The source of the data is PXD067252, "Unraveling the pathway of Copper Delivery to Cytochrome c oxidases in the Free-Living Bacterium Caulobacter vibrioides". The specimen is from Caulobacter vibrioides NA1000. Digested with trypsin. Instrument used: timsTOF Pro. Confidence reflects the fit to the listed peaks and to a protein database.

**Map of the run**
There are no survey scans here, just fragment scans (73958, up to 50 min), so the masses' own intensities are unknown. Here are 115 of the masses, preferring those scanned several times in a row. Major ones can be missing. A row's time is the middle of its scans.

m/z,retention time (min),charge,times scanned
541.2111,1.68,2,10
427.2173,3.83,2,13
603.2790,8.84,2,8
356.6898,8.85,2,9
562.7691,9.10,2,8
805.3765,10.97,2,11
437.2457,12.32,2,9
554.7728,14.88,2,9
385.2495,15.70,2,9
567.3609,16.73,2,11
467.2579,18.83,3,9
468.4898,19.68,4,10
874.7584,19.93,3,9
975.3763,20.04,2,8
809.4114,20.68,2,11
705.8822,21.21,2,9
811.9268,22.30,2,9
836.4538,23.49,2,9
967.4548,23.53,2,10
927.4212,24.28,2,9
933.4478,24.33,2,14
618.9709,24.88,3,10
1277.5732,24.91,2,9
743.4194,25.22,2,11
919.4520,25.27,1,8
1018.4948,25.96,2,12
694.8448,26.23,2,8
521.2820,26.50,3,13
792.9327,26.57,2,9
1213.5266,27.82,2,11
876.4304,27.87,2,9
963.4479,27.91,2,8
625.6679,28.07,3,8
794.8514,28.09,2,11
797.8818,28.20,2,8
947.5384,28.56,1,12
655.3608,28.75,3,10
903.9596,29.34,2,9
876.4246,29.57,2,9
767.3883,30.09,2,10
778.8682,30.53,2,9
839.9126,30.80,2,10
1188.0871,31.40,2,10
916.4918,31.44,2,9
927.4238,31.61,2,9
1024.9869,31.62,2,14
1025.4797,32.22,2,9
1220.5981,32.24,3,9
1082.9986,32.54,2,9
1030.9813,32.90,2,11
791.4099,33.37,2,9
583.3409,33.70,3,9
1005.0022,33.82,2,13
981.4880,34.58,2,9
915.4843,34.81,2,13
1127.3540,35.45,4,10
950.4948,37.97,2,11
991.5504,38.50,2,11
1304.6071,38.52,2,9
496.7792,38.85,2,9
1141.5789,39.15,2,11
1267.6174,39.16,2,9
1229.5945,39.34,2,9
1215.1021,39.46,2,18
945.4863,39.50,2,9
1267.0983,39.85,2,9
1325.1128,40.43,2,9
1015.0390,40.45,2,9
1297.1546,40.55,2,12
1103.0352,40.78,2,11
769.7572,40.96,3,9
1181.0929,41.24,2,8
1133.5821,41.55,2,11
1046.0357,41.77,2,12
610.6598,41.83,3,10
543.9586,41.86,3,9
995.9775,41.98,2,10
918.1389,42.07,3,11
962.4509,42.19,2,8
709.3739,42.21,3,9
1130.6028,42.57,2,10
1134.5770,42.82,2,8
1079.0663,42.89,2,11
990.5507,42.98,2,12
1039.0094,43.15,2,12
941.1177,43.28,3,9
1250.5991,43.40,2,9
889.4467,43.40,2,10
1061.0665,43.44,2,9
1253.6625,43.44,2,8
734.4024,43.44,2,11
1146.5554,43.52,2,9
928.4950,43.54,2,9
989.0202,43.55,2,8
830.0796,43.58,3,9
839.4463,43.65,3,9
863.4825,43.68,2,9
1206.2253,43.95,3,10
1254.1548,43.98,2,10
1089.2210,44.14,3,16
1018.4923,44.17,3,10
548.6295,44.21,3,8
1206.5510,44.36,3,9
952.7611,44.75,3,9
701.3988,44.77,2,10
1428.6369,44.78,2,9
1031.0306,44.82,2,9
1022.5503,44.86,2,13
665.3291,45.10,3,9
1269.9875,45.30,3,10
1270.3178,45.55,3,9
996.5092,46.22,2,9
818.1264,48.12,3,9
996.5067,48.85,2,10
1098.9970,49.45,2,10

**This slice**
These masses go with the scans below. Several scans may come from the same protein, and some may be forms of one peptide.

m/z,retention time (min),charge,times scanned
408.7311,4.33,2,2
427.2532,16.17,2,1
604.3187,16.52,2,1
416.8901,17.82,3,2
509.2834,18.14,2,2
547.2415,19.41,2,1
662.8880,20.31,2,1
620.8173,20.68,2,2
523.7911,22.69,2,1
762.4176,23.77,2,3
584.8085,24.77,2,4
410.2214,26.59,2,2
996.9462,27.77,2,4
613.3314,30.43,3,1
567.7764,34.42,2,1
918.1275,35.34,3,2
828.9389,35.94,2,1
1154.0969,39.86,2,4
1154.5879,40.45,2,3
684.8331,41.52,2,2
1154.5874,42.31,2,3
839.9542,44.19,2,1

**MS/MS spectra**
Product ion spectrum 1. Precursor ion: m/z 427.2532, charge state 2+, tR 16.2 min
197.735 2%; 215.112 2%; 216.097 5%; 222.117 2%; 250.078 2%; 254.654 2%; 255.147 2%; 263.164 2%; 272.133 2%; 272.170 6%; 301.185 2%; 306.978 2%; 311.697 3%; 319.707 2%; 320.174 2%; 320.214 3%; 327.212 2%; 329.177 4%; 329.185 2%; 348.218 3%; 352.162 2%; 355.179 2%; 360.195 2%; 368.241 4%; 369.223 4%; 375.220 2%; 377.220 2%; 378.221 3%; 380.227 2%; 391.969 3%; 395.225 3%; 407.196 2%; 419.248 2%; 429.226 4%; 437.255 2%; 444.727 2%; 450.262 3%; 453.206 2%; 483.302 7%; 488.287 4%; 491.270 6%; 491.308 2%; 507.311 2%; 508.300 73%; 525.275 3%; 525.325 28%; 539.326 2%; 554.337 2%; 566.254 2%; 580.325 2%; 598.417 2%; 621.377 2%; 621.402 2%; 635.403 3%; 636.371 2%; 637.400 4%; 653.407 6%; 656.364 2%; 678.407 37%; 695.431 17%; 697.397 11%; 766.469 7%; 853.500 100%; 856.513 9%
Peak labels: 272.170 (y2 +PR) | 525.325 (y4 +PR) | 263.164 (y4 2+) | 319.707 (y5 2+ +L) | 695.431 (y6 +G) | 348.218 (y6 2+) | 766.469 (y7 +A) | 216.097 (b3 +SAG) | 329.185 (b4 +L) | 255.147 (y2-NH3) | 507.311 (y4-H2O) | 508.300 (y4-NH3) | 254.654 (y4-NH3 2+) | 621.377 (y5-NH3) | 678.407 (y6-NH3) | 375.220 (y7-NH3 2+) | 301.185 (a4) | 853.500 (parent)
ID: SAGLPRPR
Confidence: very strong, 99%

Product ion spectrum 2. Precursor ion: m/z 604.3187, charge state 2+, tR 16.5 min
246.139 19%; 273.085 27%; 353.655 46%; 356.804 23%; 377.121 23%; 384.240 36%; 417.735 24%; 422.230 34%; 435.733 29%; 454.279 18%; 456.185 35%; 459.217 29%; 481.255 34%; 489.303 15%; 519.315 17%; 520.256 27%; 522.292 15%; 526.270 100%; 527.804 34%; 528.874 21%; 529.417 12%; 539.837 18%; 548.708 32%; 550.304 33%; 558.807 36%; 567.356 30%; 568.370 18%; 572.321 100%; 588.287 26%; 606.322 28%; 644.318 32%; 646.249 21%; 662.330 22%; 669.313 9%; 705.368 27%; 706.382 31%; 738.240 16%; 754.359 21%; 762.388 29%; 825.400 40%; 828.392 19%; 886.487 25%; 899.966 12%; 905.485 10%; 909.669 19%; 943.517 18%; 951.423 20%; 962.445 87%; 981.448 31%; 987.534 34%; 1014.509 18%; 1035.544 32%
Peak labels: 454.279 (y4) | 567.356 (y5 +L) | 526.270 (y9 2+) | 754.359 (b7) | 825.400 (b8 +A) | 962.445 (b9 +H) | 886.487 (y8-H2O) | 987.534 (y9-CH4SO) | 572.321 (parent-CH4SO 2+)
ID: GVM(ox)AHELAHVK
Confidence: strong, 95%

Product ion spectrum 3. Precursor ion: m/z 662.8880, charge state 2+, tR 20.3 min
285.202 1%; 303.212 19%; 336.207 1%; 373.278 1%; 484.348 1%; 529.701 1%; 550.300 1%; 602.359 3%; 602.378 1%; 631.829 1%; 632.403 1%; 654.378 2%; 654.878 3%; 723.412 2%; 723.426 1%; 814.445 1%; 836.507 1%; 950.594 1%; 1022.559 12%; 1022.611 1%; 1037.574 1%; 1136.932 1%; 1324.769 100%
Peak labels: 303.212 (y2 +KR) | 602.359 (y5 +LAD) | 814.445 (y7 +PD) | 723.412 (b6) | 836.507 (b7 +L) | 1022.559 (b9 +AD) | 285.202 (y2-H2O) | 654.378 (parent-NH3 2+) | 1324.769 (parent) | 654.878 (parent-NH3 2+ iso1)
ID: LIQRPDLADKR
Confidence: strong, 90%

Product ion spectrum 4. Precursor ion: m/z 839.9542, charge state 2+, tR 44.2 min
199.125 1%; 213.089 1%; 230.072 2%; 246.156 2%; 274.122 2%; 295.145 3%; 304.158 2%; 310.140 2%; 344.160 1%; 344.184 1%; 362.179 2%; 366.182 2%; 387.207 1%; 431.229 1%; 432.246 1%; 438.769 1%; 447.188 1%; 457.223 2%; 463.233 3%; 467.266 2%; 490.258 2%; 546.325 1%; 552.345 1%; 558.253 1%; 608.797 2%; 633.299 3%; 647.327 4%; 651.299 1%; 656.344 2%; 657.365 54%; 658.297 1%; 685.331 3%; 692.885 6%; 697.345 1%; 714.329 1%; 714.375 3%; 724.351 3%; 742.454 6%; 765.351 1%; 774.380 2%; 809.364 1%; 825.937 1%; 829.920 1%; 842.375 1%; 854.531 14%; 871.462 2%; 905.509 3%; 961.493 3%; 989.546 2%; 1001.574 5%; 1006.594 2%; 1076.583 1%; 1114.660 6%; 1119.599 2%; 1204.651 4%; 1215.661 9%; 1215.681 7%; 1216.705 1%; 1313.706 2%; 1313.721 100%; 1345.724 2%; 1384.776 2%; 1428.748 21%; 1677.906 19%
Peak labels: 742.454 (y7) | 905.509 (y8 +Y) | 1119.599 (y10 +DV) | 1313.721 (y12 +PP) | 657.365 (y12 2+) | 1384.776 (y13 +A) | 692.885 (y13 2+) | 295.145 (b2 +FF) | 366.182 (b3 +A) | 463.233 (b4 +P) | 774.380 (b7 +PDV) | 213.089 (int(PD)) | 310.140 (int(PPD))
ID: FFAPPDVYGANLVLR
Confidence: moderate, 65%

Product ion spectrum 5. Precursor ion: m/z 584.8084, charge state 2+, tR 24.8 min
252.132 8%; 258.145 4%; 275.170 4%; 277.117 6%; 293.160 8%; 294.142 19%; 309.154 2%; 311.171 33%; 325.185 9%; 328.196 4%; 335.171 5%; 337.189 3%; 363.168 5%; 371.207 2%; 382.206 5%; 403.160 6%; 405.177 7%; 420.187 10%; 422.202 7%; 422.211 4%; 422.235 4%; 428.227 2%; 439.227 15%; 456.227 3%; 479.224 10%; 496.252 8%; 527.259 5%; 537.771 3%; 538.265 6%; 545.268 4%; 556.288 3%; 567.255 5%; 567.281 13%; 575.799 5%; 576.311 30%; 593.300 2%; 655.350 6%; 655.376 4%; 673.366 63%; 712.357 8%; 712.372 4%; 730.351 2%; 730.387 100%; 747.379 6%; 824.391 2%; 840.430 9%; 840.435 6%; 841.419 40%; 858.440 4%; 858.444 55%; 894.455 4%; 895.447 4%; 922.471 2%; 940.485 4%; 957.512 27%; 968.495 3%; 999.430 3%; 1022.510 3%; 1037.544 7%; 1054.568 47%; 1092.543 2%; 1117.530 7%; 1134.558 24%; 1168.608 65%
Peak labels: 275.170 (y2 +QK) | 422.235 (y3 +F) | 576.311 (y5 +PG) | 673.366 (y6 +P) | 337.189 (y6 2+) | 730.387 (y7 +G) | 858.444 (y8 +Q) | 957.512 (y9 +V) | 1054.568 (y10 +P) | 311.171 (b3 +NPV) | 439.227 (b4 +Q) | 496.252 (b5 +G) | 593.300 (b6 +P) | 747.379 (b8 +PG) | 894.455 (b9 +F) | 1022.510 (b10 +Q) | 258.145 (y2-NH3) | 841.419 (y8-NH3) | 940.485 (y9-NH3) | 1037.544 (y10-NH3) | 293.160 (b3-H2O) | 294.142 (b3-NH3) | 422.202 (b4-NH3) | 479.224 (b5-NH3) | 730.351 (b8-NH3) | 575.799 (parent-H2O 2+) | 1168.608 (parent) | 252.132 (int(GPP)) | 309.154 (int(GPPG)) | 325.185 (int(PVQ)) | 382.206 (int(PVQG)) | 527.259 (int(PPGFQ))
ID: NPVQGPPGFQK
Confidence: very strong, 99%

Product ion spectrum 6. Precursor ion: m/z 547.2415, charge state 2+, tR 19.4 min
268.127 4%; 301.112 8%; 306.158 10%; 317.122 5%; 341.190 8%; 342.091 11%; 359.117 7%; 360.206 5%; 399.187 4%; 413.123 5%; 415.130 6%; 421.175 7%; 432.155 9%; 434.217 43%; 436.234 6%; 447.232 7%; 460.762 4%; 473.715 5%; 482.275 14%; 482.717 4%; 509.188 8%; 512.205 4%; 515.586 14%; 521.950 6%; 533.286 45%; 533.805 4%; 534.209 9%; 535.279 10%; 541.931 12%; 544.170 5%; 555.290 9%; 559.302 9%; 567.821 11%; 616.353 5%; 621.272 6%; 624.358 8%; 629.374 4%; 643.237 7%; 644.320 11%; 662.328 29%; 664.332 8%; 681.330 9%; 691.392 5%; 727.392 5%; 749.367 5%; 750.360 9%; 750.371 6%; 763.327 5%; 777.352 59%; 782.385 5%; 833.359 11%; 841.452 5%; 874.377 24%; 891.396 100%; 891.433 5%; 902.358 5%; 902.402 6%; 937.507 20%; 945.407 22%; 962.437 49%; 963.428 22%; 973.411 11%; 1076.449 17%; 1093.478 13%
Peak labels: 306.158 (y2 +MR) | 434.217 (y3 +Q) | 533.286 (y4 +V) | 662.328 (y5 +E) | 777.352 (y6 +D) | 891.396 (y7 +N) | 962.437 (y8 +A) | 432.155 (b4) | 644.320 (y5-H2O) | 874.377 (y7-NH3) | 945.407 (y8-NH3) | 415.130 (b4-NH3) | 544.170 (b5-NH3) | 643.237 (b6-NH3) | 1093.478 (parent) | 301.112 (int(AND)) | 359.117 (int(NDE))
ID: MANDEVQMR
Confidence: very strong, 99%

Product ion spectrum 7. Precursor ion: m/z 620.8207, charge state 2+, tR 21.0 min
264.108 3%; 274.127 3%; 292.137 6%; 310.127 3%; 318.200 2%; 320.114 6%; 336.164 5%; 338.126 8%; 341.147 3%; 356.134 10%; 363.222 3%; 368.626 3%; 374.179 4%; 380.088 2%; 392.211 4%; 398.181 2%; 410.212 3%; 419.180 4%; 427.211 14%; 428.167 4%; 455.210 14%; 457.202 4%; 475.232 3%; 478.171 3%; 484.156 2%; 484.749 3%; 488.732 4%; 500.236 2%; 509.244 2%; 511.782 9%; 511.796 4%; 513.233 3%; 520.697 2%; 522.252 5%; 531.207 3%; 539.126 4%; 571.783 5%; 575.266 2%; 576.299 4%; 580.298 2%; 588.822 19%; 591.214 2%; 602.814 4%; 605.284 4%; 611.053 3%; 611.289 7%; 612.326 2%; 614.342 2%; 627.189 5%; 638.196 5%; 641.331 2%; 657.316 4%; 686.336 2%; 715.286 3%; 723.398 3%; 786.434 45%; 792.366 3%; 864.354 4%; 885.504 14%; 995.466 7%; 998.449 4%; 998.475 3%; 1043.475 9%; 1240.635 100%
Peak labels: 786.434 (y8) | 885.504 (y9 +V) | 511.782 (y10 2+ +H) | 356.134 (b3 +M(ox)AH) | 455.210 (b4 +V) | 398.181 (b8 2+) | 995.466 (b10 +SL) | 338.126 (b3-H2O) | 864.354 (b9-H2O) | 427.211 (a4) | 588.822 (parent-CH4SO 2+) | 1240.635 (parent) | 341.147 (int(PEGG))
ID: M(ox)AHVPEGGSLVK
Confidence: strong, 90%

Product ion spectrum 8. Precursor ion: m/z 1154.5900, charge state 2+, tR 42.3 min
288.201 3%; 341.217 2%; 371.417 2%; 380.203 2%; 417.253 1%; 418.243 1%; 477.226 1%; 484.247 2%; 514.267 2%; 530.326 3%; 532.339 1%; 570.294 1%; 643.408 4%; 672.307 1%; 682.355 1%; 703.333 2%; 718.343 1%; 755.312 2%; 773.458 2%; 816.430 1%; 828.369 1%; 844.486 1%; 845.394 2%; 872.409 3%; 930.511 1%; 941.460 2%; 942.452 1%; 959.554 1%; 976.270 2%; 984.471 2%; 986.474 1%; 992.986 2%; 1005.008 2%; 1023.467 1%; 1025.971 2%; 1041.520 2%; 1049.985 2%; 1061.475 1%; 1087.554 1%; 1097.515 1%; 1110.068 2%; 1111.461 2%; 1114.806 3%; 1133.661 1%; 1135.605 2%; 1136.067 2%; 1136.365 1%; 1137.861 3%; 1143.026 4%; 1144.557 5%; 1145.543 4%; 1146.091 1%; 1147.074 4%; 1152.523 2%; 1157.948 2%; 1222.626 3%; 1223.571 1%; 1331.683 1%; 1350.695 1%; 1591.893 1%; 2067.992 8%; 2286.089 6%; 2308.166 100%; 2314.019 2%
Peak labels: 288.201 (y2 +LR) | 530.326 (y4 +IE) | 643.408 (y5 +I) | 1135.605 (y9) | 1222.626 (y10 +S) | 1350.695 (y11 +Q) | 845.394 (b8) | 484.247 (b5-NH3) | 570.294 (b6-H2O) | 828.369 (b8-NH3) | 941.460 (b9-NH3) | 2308.166 (parent)
ID: QVVSSSEQLQSYQ(deam)AEIIELR
Confidence: moderate, 70%

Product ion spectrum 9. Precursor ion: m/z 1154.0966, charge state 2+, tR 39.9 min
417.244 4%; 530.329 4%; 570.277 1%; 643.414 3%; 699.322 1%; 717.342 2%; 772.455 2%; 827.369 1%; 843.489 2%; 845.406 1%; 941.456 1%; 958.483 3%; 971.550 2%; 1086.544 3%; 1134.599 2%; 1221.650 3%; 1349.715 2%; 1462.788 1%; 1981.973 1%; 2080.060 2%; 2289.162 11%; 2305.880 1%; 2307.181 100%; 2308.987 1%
Peak labels: 417.244 (y3 +ELR) | 530.329 (y4 +I) | 643.414 (y5 +I) | 772.455 (y6 +E) | 843.489 (y7 +A) | 971.550 (y8 +Q) | 1134.599 (y9 +Y) | 1221.650 (y10 +S) | 1349.715 (y11 +Q) | 1462.788 (y12 +L) | 2080.060 (y18) | 717.342 (b7) | 845.406 (b8 +Q) | 958.483 (b9 +L) | 1086.544 (b10 +Q) | 699.322 (b7-H2O) | 941.456 (b9-NH3) | 2307.181 (parent)
ID: QVVSSSEQLQSYQAEIIELR
Confidence: very strong, 99%

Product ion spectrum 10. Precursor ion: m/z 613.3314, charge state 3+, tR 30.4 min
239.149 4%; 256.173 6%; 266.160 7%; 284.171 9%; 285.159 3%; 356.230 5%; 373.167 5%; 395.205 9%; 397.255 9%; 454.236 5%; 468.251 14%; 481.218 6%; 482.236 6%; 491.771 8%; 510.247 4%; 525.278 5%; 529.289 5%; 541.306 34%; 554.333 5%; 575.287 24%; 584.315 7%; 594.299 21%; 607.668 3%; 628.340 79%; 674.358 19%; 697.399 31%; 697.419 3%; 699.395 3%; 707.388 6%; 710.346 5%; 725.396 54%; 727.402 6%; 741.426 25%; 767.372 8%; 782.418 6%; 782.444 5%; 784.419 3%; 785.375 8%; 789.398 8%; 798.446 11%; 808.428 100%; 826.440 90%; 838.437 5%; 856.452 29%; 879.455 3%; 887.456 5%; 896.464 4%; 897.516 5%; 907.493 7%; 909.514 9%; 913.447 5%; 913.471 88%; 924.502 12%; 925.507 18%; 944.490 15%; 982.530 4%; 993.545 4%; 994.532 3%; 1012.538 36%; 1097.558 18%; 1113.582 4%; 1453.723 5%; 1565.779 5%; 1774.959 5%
Peak labels: 284.171 (y2 +HK) | 397.255 (y3 +I) | 541.306 (y5 +GS) | 628.340 (y6 +S) | 741.426 (y7 +L) | 856.452 (y8 +D) | 913.471 (y9 +G) | 1012.538 (y10 +V) | 1113.582 (y11 +T) | 256.173 (b2 +VR) | 468.251 (b4 +PD) | 525.278 (b5 +G) | 725.396 (b7 +SI) | 826.440 (b8 +T) | 925.507 (b9 +V) | 982.530 (b10 +G) | 491.771 (b10 2+) | 1097.558 (b11 +D) | 266.160 (y2-H2O) | 838.437 (y8-H2O) | 994.532 (y10-H2O) | 1565.779 (y16-NH3) | 239.149 (b2-NH3) | 594.299 (b6-H2O) | 707.388 (b7-H2O) | 808.428 (b8-H2O) | 907.493 (b9-H2O) | 697.399 (a7) | 798.446 (a8) | 897.516 (a9) | 395.205 (int(GSIH))
ID: VRPDGSITVGDLSGSIHK
Confidence: very strong, 99%

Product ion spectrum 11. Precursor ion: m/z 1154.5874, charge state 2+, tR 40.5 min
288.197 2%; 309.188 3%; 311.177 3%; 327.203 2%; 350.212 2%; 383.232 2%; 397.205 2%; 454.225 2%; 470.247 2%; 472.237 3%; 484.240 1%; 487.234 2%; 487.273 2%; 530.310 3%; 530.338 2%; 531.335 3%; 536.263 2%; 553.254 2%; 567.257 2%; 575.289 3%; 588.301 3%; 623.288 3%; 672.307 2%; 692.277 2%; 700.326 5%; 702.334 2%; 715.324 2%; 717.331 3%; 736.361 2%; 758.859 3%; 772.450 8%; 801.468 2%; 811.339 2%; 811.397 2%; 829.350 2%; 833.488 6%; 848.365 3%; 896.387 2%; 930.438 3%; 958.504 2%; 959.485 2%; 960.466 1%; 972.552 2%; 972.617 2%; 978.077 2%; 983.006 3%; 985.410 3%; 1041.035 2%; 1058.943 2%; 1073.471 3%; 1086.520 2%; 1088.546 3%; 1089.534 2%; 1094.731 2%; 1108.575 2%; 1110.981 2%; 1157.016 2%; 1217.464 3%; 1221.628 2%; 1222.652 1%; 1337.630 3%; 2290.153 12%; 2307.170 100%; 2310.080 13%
Peak labels: 530.338 (y4) | 772.450 (y6 +EI) | 972.552 (y8 +Q(deam)A) | 1222.652 (y10 +SY) | 1041.035 (y18 2+) | 327.203 (b3 +QVV) | 588.301 (b6 +SSS) | 717.331 (b7 +E) | 958.504 (b9 +QL) | 309.188 (b3-H2O) | 397.205 (b4-NH3) | 484.240 (b5-NH3) | 700.326 (b7-NH3)
ID: QVVSSSEQLQSYQ(deam)AEIIELR
Confidence: weak, 45%
Alternatives: QVVSSSEQ(deam)LQSYQAEIIELR, very weak, 25%

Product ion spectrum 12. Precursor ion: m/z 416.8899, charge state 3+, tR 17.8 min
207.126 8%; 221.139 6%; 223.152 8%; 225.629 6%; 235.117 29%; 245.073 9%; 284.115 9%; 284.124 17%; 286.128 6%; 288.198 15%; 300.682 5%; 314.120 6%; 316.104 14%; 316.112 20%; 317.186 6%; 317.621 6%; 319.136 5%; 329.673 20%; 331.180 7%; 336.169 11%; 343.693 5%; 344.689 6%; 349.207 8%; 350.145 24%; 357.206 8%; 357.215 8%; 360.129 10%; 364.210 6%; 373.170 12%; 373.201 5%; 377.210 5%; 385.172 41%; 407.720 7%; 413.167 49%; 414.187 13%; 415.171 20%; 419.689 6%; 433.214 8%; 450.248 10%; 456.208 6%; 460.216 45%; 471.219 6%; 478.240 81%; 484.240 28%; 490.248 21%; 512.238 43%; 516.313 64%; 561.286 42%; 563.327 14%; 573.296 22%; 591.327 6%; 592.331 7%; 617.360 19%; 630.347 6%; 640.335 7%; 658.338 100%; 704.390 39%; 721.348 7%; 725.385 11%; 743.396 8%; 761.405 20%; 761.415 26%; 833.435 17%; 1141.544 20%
Peak labels: 490.248 (y4) | 561.286 (y5 +A) | 658.338 (y6 +P) | 329.673 (y6 2+) | 478.240 (b4) | 591.327 (b5 +I) | 344.689 (b6 2+ +P) | 357.215 (y3-H2O) | 377.210 (y7-H2O 2+) | 450.248 (a4) | 563.327 (a5) | 284.124 (int(PAD)) | 316.112 (int(ADE)) | 350.145 (int(DPH)) | 413.167 (int(PADE))
ID: KDPHIPADEVK
Confidence: strong, 90%

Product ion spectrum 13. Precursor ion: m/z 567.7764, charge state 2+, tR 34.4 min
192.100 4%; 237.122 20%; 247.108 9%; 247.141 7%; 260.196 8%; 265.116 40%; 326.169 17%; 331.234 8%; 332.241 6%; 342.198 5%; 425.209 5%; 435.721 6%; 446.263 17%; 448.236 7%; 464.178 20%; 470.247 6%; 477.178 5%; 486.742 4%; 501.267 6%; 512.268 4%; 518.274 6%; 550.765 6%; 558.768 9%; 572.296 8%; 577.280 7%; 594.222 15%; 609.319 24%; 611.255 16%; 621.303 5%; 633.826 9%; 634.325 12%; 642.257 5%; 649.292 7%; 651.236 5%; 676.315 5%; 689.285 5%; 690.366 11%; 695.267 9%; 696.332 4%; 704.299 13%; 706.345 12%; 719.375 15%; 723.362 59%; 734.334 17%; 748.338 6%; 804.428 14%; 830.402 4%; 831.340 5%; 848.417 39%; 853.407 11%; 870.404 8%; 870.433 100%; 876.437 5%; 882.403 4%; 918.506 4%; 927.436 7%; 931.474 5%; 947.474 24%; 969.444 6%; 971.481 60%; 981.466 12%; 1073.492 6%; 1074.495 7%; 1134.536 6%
Peak labels: 260.196 (y2 +LK) | 331.234 (y3 +A) | 446.263 (y4 +D) | 609.319 (y5 +Y) | 723.362 (y6 +N) | 870.433 (y7 +F) | 435.721 (y7 2+) | 971.481 (y8 +T) | 265.116 (b2 +YT) | 689.285 (b5 +FNY) | 706.345 (y6-NH3) | 853.407 (y7-NH3) | 247.108 (b2-H2O) | 237.122 (a2) | 558.768 (parent-H2O 2+) | 1134.536 (parent) | 464.178 (int(NYDA))
ID: YTFNYDALK
Confidence: very strong, 99%

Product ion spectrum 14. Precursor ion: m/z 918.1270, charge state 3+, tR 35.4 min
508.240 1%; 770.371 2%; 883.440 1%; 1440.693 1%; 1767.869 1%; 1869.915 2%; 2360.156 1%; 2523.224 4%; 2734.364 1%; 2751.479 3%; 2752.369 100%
Peak labels: 1440.693 (y14) | 1869.915 (y19) | 2360.156 (y23) | 2523.224 (y24 +Y) | 508.240 (b4) | 770.371 (b6 +YV) | 2752.369 (parent)
ID: TKYDYVITTGGIGPTHDDITADSIAK
Confidence: weak, 60%

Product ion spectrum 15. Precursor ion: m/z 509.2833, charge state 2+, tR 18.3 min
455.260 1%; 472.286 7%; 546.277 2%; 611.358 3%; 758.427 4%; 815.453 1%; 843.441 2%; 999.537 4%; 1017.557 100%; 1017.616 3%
Peak labels: 472.286 (y4) | 546.277 (b5) | 843.441 (b8 +PIS) | 455.260 (y4-NH3) | 611.358 (y5-NH3) | 758.427 (y6-NH3) | 815.453 (a8) | 1017.557 (parent)
ID: GGQFRPISR
Confidence: strong, 90%

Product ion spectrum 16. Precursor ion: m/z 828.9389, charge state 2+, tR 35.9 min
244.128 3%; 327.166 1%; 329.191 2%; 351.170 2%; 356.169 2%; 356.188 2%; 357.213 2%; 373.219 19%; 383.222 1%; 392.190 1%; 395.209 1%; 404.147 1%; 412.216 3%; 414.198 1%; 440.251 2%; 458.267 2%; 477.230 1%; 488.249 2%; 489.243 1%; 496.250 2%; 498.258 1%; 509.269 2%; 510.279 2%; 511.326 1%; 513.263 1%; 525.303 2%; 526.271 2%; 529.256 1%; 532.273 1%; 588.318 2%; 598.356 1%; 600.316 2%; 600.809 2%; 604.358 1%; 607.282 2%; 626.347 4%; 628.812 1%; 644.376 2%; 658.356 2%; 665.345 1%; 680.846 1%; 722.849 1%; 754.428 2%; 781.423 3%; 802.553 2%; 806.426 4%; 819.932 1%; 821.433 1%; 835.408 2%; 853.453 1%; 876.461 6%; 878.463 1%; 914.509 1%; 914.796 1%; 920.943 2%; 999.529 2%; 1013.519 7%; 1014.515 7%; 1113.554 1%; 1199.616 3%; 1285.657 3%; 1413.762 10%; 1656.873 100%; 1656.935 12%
Peak labels: 373.219 (y3 +PTR) | 488.249 (y4 +D) | 658.356 (y6 +AV) | 876.461 (y8 +AF) | 1013.519 (y9 +H) | 1199.616 (y11 +SV) | 600.316 (y11 2+) | 1413.762 (y13 +LT) | 244.128 (b3 +SGV) | 357.213 (b4 +L) | 458.267 (b5 +T) | 781.423 (b8 +SVH) | 999.529 (b10 +AF) | 356.188 (y3-NH3) | 498.258 (y9-H2O 2+) | 440.251 (b5-H2O) | 626.347 (b7-H2O) | 819.932 (parent-H2O 2+) | 1656.873 (parent) | 1014.515 (y9 iso1)
ID: SGVLTSVHAFAVDPTR
Confidence: very strong, 99%

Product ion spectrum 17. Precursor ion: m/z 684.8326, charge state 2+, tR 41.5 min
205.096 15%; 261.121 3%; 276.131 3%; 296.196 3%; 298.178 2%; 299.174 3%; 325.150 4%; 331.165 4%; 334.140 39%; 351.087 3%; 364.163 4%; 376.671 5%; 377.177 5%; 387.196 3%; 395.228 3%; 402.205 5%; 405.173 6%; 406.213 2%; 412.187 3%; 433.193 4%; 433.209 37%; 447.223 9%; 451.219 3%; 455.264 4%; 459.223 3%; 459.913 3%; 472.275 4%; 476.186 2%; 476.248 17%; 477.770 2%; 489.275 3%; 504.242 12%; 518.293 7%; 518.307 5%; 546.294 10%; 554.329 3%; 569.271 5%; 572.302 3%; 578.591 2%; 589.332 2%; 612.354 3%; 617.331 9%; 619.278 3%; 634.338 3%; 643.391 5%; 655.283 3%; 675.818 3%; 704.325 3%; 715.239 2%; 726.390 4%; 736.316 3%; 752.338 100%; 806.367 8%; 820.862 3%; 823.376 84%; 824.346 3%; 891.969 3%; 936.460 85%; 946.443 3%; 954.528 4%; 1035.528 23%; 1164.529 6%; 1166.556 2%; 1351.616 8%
Peak labels: 655.283 (y5) | 752.338 (y6 +P) | 376.671 (y6 2+) | 823.376 (y7 +A) | 412.187 (y7 2+) | 936.460 (y8 +I) | 1035.528 (y9 +V) | 205.096 (b2 +GF) | 334.140 (b3 +E) | 433.209 (b4 +V) | 546.294 (b5 +I) | 617.331 (b6 +A) | 518.293 (a5) | 589.332 (a6) | 675.818 (parent-H2O 2+)
ID: GFEVIAPSMFDR
Confidence: moderate, 65%
Alternatives: GFEVLAPSMFDR, very weak, 30%

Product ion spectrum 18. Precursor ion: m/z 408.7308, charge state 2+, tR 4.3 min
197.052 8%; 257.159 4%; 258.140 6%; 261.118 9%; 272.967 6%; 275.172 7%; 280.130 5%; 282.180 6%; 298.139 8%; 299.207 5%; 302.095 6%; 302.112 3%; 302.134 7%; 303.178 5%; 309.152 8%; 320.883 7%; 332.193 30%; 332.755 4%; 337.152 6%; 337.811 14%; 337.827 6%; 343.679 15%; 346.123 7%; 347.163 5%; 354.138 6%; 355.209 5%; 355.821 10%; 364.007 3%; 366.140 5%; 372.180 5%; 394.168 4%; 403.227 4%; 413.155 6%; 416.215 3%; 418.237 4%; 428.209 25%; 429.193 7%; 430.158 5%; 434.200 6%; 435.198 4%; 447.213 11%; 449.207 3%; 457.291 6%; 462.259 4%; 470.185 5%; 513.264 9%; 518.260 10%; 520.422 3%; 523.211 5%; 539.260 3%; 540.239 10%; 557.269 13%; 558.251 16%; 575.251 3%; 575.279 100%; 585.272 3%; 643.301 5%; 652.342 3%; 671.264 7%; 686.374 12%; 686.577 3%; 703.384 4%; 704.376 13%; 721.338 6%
Peak labels: 275.172 (y2 +QK) | 332.193 (y3 +G) | 447.213 (y4 +D) | 518.260 (y5 +A) | 575.279 (y6 +G) | 703.384 (y7 +K) | 299.207 (b3 +IKG) | 257.159 (y2-H2O) | 258.140 (y2-NH3) | 557.269 (y6-H2O) | 558.251 (y6-NH3) | 343.679 (y7-NH3 2+) | 282.180 (b3-NH3) | 652.342 (b7-H2O)
ID: IKGADGQK
Confidence: very strong, 99%

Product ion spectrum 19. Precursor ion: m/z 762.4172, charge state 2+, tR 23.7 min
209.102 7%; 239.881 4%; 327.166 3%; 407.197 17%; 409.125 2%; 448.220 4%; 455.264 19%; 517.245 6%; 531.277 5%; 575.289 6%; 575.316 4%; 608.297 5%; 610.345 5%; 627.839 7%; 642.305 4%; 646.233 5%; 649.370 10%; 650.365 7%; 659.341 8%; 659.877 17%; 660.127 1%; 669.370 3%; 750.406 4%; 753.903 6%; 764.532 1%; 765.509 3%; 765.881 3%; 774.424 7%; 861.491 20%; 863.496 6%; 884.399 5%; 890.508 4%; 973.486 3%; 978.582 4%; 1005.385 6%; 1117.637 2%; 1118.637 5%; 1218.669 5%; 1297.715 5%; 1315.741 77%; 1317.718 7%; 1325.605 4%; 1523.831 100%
Peak labels: 861.491 (y7) | 1117.637 (y9 +QK) | 1218.669 (y10 +T) | 1315.741 (y11 +P) | 209.102 (b2 +AH) | 407.197 (b4 +PT) | 1297.715 (y11-H2O) | 649.370 (y11-H2O 2+) | 517.245 (b5-H2O) | 753.903 (parent-NH3 2+) | 1523.831 (parent) | 327.166 (int(PTQ))
ID: AHPTQKPEALLYR
Confidence: strong, 90%

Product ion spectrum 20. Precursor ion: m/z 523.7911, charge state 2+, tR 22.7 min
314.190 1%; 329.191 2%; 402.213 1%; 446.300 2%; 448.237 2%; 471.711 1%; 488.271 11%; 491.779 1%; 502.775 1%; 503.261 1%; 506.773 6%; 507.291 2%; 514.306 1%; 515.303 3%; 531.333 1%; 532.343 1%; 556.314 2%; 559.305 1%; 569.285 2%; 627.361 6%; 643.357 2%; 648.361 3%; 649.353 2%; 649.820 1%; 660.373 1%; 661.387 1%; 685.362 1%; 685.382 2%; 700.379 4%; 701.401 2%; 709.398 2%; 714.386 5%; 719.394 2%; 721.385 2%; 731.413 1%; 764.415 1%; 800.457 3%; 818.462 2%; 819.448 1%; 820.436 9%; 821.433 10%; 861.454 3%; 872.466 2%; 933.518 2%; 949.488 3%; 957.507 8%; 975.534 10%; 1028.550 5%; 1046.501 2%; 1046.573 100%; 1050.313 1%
Peak labels: 531.333 (y4) | 660.373 (y5 +E) | 731.413 (y6 +A) | 975.534 (y8 +PF) | 488.271 (y8 2+) | 872.466 (b8) | 314.190 (y2-NH3) | 514.306 (y4-NH3) | 714.386 (y6-NH3) | 861.454 (y7-NH3) | 1046.573 (parent)
ID: APFAESLRR
Confidence: very strong, 99%
Apparently also in the isolation window: ILGHANLPGR (2+), giving 329.191 (y3) | 556.314 (y5) | 764.415 (y7) | 821.433 (y8)

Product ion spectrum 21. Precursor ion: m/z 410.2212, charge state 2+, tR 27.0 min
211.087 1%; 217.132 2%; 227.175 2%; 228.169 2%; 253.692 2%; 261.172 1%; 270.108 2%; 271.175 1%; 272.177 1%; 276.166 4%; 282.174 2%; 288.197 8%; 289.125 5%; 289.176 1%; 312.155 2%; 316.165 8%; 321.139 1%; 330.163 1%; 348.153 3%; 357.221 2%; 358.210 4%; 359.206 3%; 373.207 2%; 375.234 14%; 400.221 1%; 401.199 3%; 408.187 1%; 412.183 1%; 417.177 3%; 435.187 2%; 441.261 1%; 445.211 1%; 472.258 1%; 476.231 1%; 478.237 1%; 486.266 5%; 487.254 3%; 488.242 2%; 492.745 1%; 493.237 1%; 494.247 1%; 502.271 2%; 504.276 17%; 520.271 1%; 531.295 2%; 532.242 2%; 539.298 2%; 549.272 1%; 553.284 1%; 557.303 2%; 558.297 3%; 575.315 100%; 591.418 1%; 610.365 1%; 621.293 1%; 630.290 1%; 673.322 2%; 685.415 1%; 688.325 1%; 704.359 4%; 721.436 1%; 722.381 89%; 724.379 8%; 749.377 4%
Peak labels: 375.234 (y3 +SLR) | 504.276 (y4 +E) | 575.315 (y5 +A) | 722.381 (y6 +F) | 316.165 (b3 +PFA) | 445.211 (b4 +E) | 532.242 (b5 +S) | 271.175 (y2-NH3) | 357.221 (y3-H2O) | 358.210 (y3-NH3) | 486.266 (y4-H2O) | 487.254 (y4-NH3) | 557.303 (y5-H2O) | 217.132 (a2) | 312.155 (int(ESL-H2O)) | 330.163 (int(ESL)) | 348.153 (int(FAE)) | 401.199 (int(AESL)) | 435.187 (int(FAES))
ID: PFAESLR
Confidence: very strong, 99%

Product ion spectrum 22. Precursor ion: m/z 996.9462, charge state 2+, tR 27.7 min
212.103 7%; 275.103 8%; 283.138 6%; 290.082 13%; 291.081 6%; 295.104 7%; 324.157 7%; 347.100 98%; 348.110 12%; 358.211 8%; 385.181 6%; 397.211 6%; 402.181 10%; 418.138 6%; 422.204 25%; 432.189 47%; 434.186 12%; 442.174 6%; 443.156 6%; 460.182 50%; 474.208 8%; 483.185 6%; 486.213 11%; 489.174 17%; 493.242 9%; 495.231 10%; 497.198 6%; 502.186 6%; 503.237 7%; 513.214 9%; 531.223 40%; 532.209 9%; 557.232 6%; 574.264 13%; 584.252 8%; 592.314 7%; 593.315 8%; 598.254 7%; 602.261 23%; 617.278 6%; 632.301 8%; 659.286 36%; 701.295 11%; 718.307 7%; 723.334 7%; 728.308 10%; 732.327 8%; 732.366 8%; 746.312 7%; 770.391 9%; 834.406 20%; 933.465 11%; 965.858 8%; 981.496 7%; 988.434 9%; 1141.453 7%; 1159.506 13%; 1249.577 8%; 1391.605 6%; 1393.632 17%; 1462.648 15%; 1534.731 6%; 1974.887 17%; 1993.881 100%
Peak labels: 422.204 (y4) | 493.242 (y5 +A) | 592.314 (y6 +V) | 834.406 (y9 +GGQ) | 1391.605 (y14) | 1462.648 (y15 +A) | 290.082 (b2 +C(cam)E) | 347.100 (b3 +G) | 460.182 (b4 +I) | 531.223 (b5 +A) | 602.261 (b6 +A) | 659.286 (b7 +G) | 746.312 (b8 +S) | 723.334 (y15-NH3 2+) | 442.174 (b4-H2O) | 513.214 (b5-H2O) | 584.252 (b6-H2O) | 728.308 (b8-H2O) | 1141.453 (b11-H2O) | 432.189 (a4) | 574.264 (a6) | 988.434 (parent-NH3 2+)
ID: C(cam)EGIAAGSSYYGGQVAGM(ox)AK
Confidence: very strong, 99%

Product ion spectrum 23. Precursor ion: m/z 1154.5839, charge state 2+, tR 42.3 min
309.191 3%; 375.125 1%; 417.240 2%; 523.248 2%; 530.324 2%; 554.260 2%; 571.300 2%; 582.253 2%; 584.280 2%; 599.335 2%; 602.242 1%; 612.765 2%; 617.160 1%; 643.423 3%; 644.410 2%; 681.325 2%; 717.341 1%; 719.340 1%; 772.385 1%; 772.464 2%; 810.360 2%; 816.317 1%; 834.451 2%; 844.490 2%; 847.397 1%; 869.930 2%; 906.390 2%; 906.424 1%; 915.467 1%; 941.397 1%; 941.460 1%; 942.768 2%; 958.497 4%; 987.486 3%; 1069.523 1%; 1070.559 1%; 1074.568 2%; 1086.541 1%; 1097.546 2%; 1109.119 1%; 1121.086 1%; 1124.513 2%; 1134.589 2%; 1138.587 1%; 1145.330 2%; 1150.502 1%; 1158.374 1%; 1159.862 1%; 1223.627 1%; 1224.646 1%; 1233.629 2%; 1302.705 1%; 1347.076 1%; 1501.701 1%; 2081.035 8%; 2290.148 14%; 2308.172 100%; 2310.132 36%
Peak labels: 417.240 (y3 +ELR) | 530.324 (y4 +I) | 643.423 (y5 +I) | 772.464 (y6 +E) | 2081.035 (y18) | 717.341 (b7) | 958.497 (b9 +QL) | 1086.541 (b10 +Q) | 309.191 (b3-H2O) | 941.460 (b9-NH3) | 1069.523 (b10-NH3) | 2308.172 (parent)
ID: QVVSSSEQLQSYQ(deam)AEIIELR
Confidence: very weak, 30%
Alternatives: QVVSSSEQLQ(deam)SYQAEIIELR, very weak, 5%

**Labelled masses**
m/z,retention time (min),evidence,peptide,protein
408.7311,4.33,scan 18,IKGADGQK,ccrMIM
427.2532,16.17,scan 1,SAGLPRPR,htpX
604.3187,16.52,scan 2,GVM(ox)AHELAHVK,htpX
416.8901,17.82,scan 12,KDPHIPADEVK,Carboxymethylenebutenolidase (A0A0H3C611)
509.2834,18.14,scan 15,GGQFRPISR,Heme chaperone-apocytochrome heme-lyase (A0A0H3CBM0)
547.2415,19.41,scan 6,MANDEVQMR,ccrMIM
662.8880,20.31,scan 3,LIQRPDLADKR,HEAT repeat domain-containing protein (A0A0H3CB19)
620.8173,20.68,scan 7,M(ox)AHVPEGGSLVK,Competence/damage-inducible protein CinA (A0A0H3CBF9)
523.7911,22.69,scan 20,APFAESLRR,Heme chaperone-apocytochrome heme-lyase (A0A0H3CBM0)
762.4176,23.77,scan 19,AHPTQKPEALLYR,ccrMIM
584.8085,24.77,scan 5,NPVQGPPGFQK,Competence/damage-inducible protein CinA (A0A0H3CBF9)
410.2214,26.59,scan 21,PFAESLR,Heme chaperone-apocytochrome heme-lyase (A0A0H3CBM0)
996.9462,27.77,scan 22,C(cam)EGIAAGSSYYGGQVAGM(ox)AK,Carboxymethylenebutenolidase (A0A0H3C611)
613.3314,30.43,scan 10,VRPDGSITVGDLSGSIHK,ccrMIM
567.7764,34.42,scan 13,YTFNYDALK,ccrMIM
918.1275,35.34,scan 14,TKYDYVITTGGIGPTHDDITADSIAK (uncertain),"Competence/damage-inducible protein CinA (A0A0H3CBF9), if the peptide is right"
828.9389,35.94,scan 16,SGVLTSVHAFAVDPTR,Heme chaperone-apocytochrome heme-lyase (A0A0H3CBM0)
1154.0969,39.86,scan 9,QVVSSSEQLQSYQAEIIELR,-
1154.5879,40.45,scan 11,QVVSSSEQLQSYQ(deam)AEIIELR (only a guess),-
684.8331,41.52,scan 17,GFEVIAPSMFDR (I or L uncertain),Carboxymethylenebutenolidase (A0A0H3C611)
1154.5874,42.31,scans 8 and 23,QVVSSSEQLQSYQ(deam)AEIIELR (uncertain),-
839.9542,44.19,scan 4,FFAPPDVYGANLVLR (uncertain),"Competence/damage-inducible protein CinA (A0A0H3CBF9), if the peptide is right"

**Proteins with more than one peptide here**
- Scans 1 and 2: 2 peptides of Protease HtpX homolog (htpX, B8H051). These scans cover residues 83-90 and 130-140 of its 316 residues.
- Scans 5 and 7: 2 peptides of Competence/damage-inducible protein CinA (CCNA_02756, A0A0H3CBF9). These scans cover residues 117-139 of its 252 residues. Scans 4 and 14 may belong here too.
- Scans 6, 10, 13, 18 and 19: 5 peptides of DNA methyltransferase CcrM (ccrMIM, B8GZ33). These scans cover residues 149-166, 180-200 and 301-318 of its 358 residues.
- Scans 12, 17 and 22: 3 peptides of Carboxymethylenebutenolidase (CCNA_00511, A0A0H3C611). These scans cover residues 55-66, 131-150 and 164-174 of its 226 residues.
- Scans 15, 16, 20 and 21: 4 peptides of Heme chaperone-apocytochrome heme-lyase (CCNA_02848, A0A0H3CBM0). These scans cover residues 295-310, 339-347 and 477-485 of its 660 residues.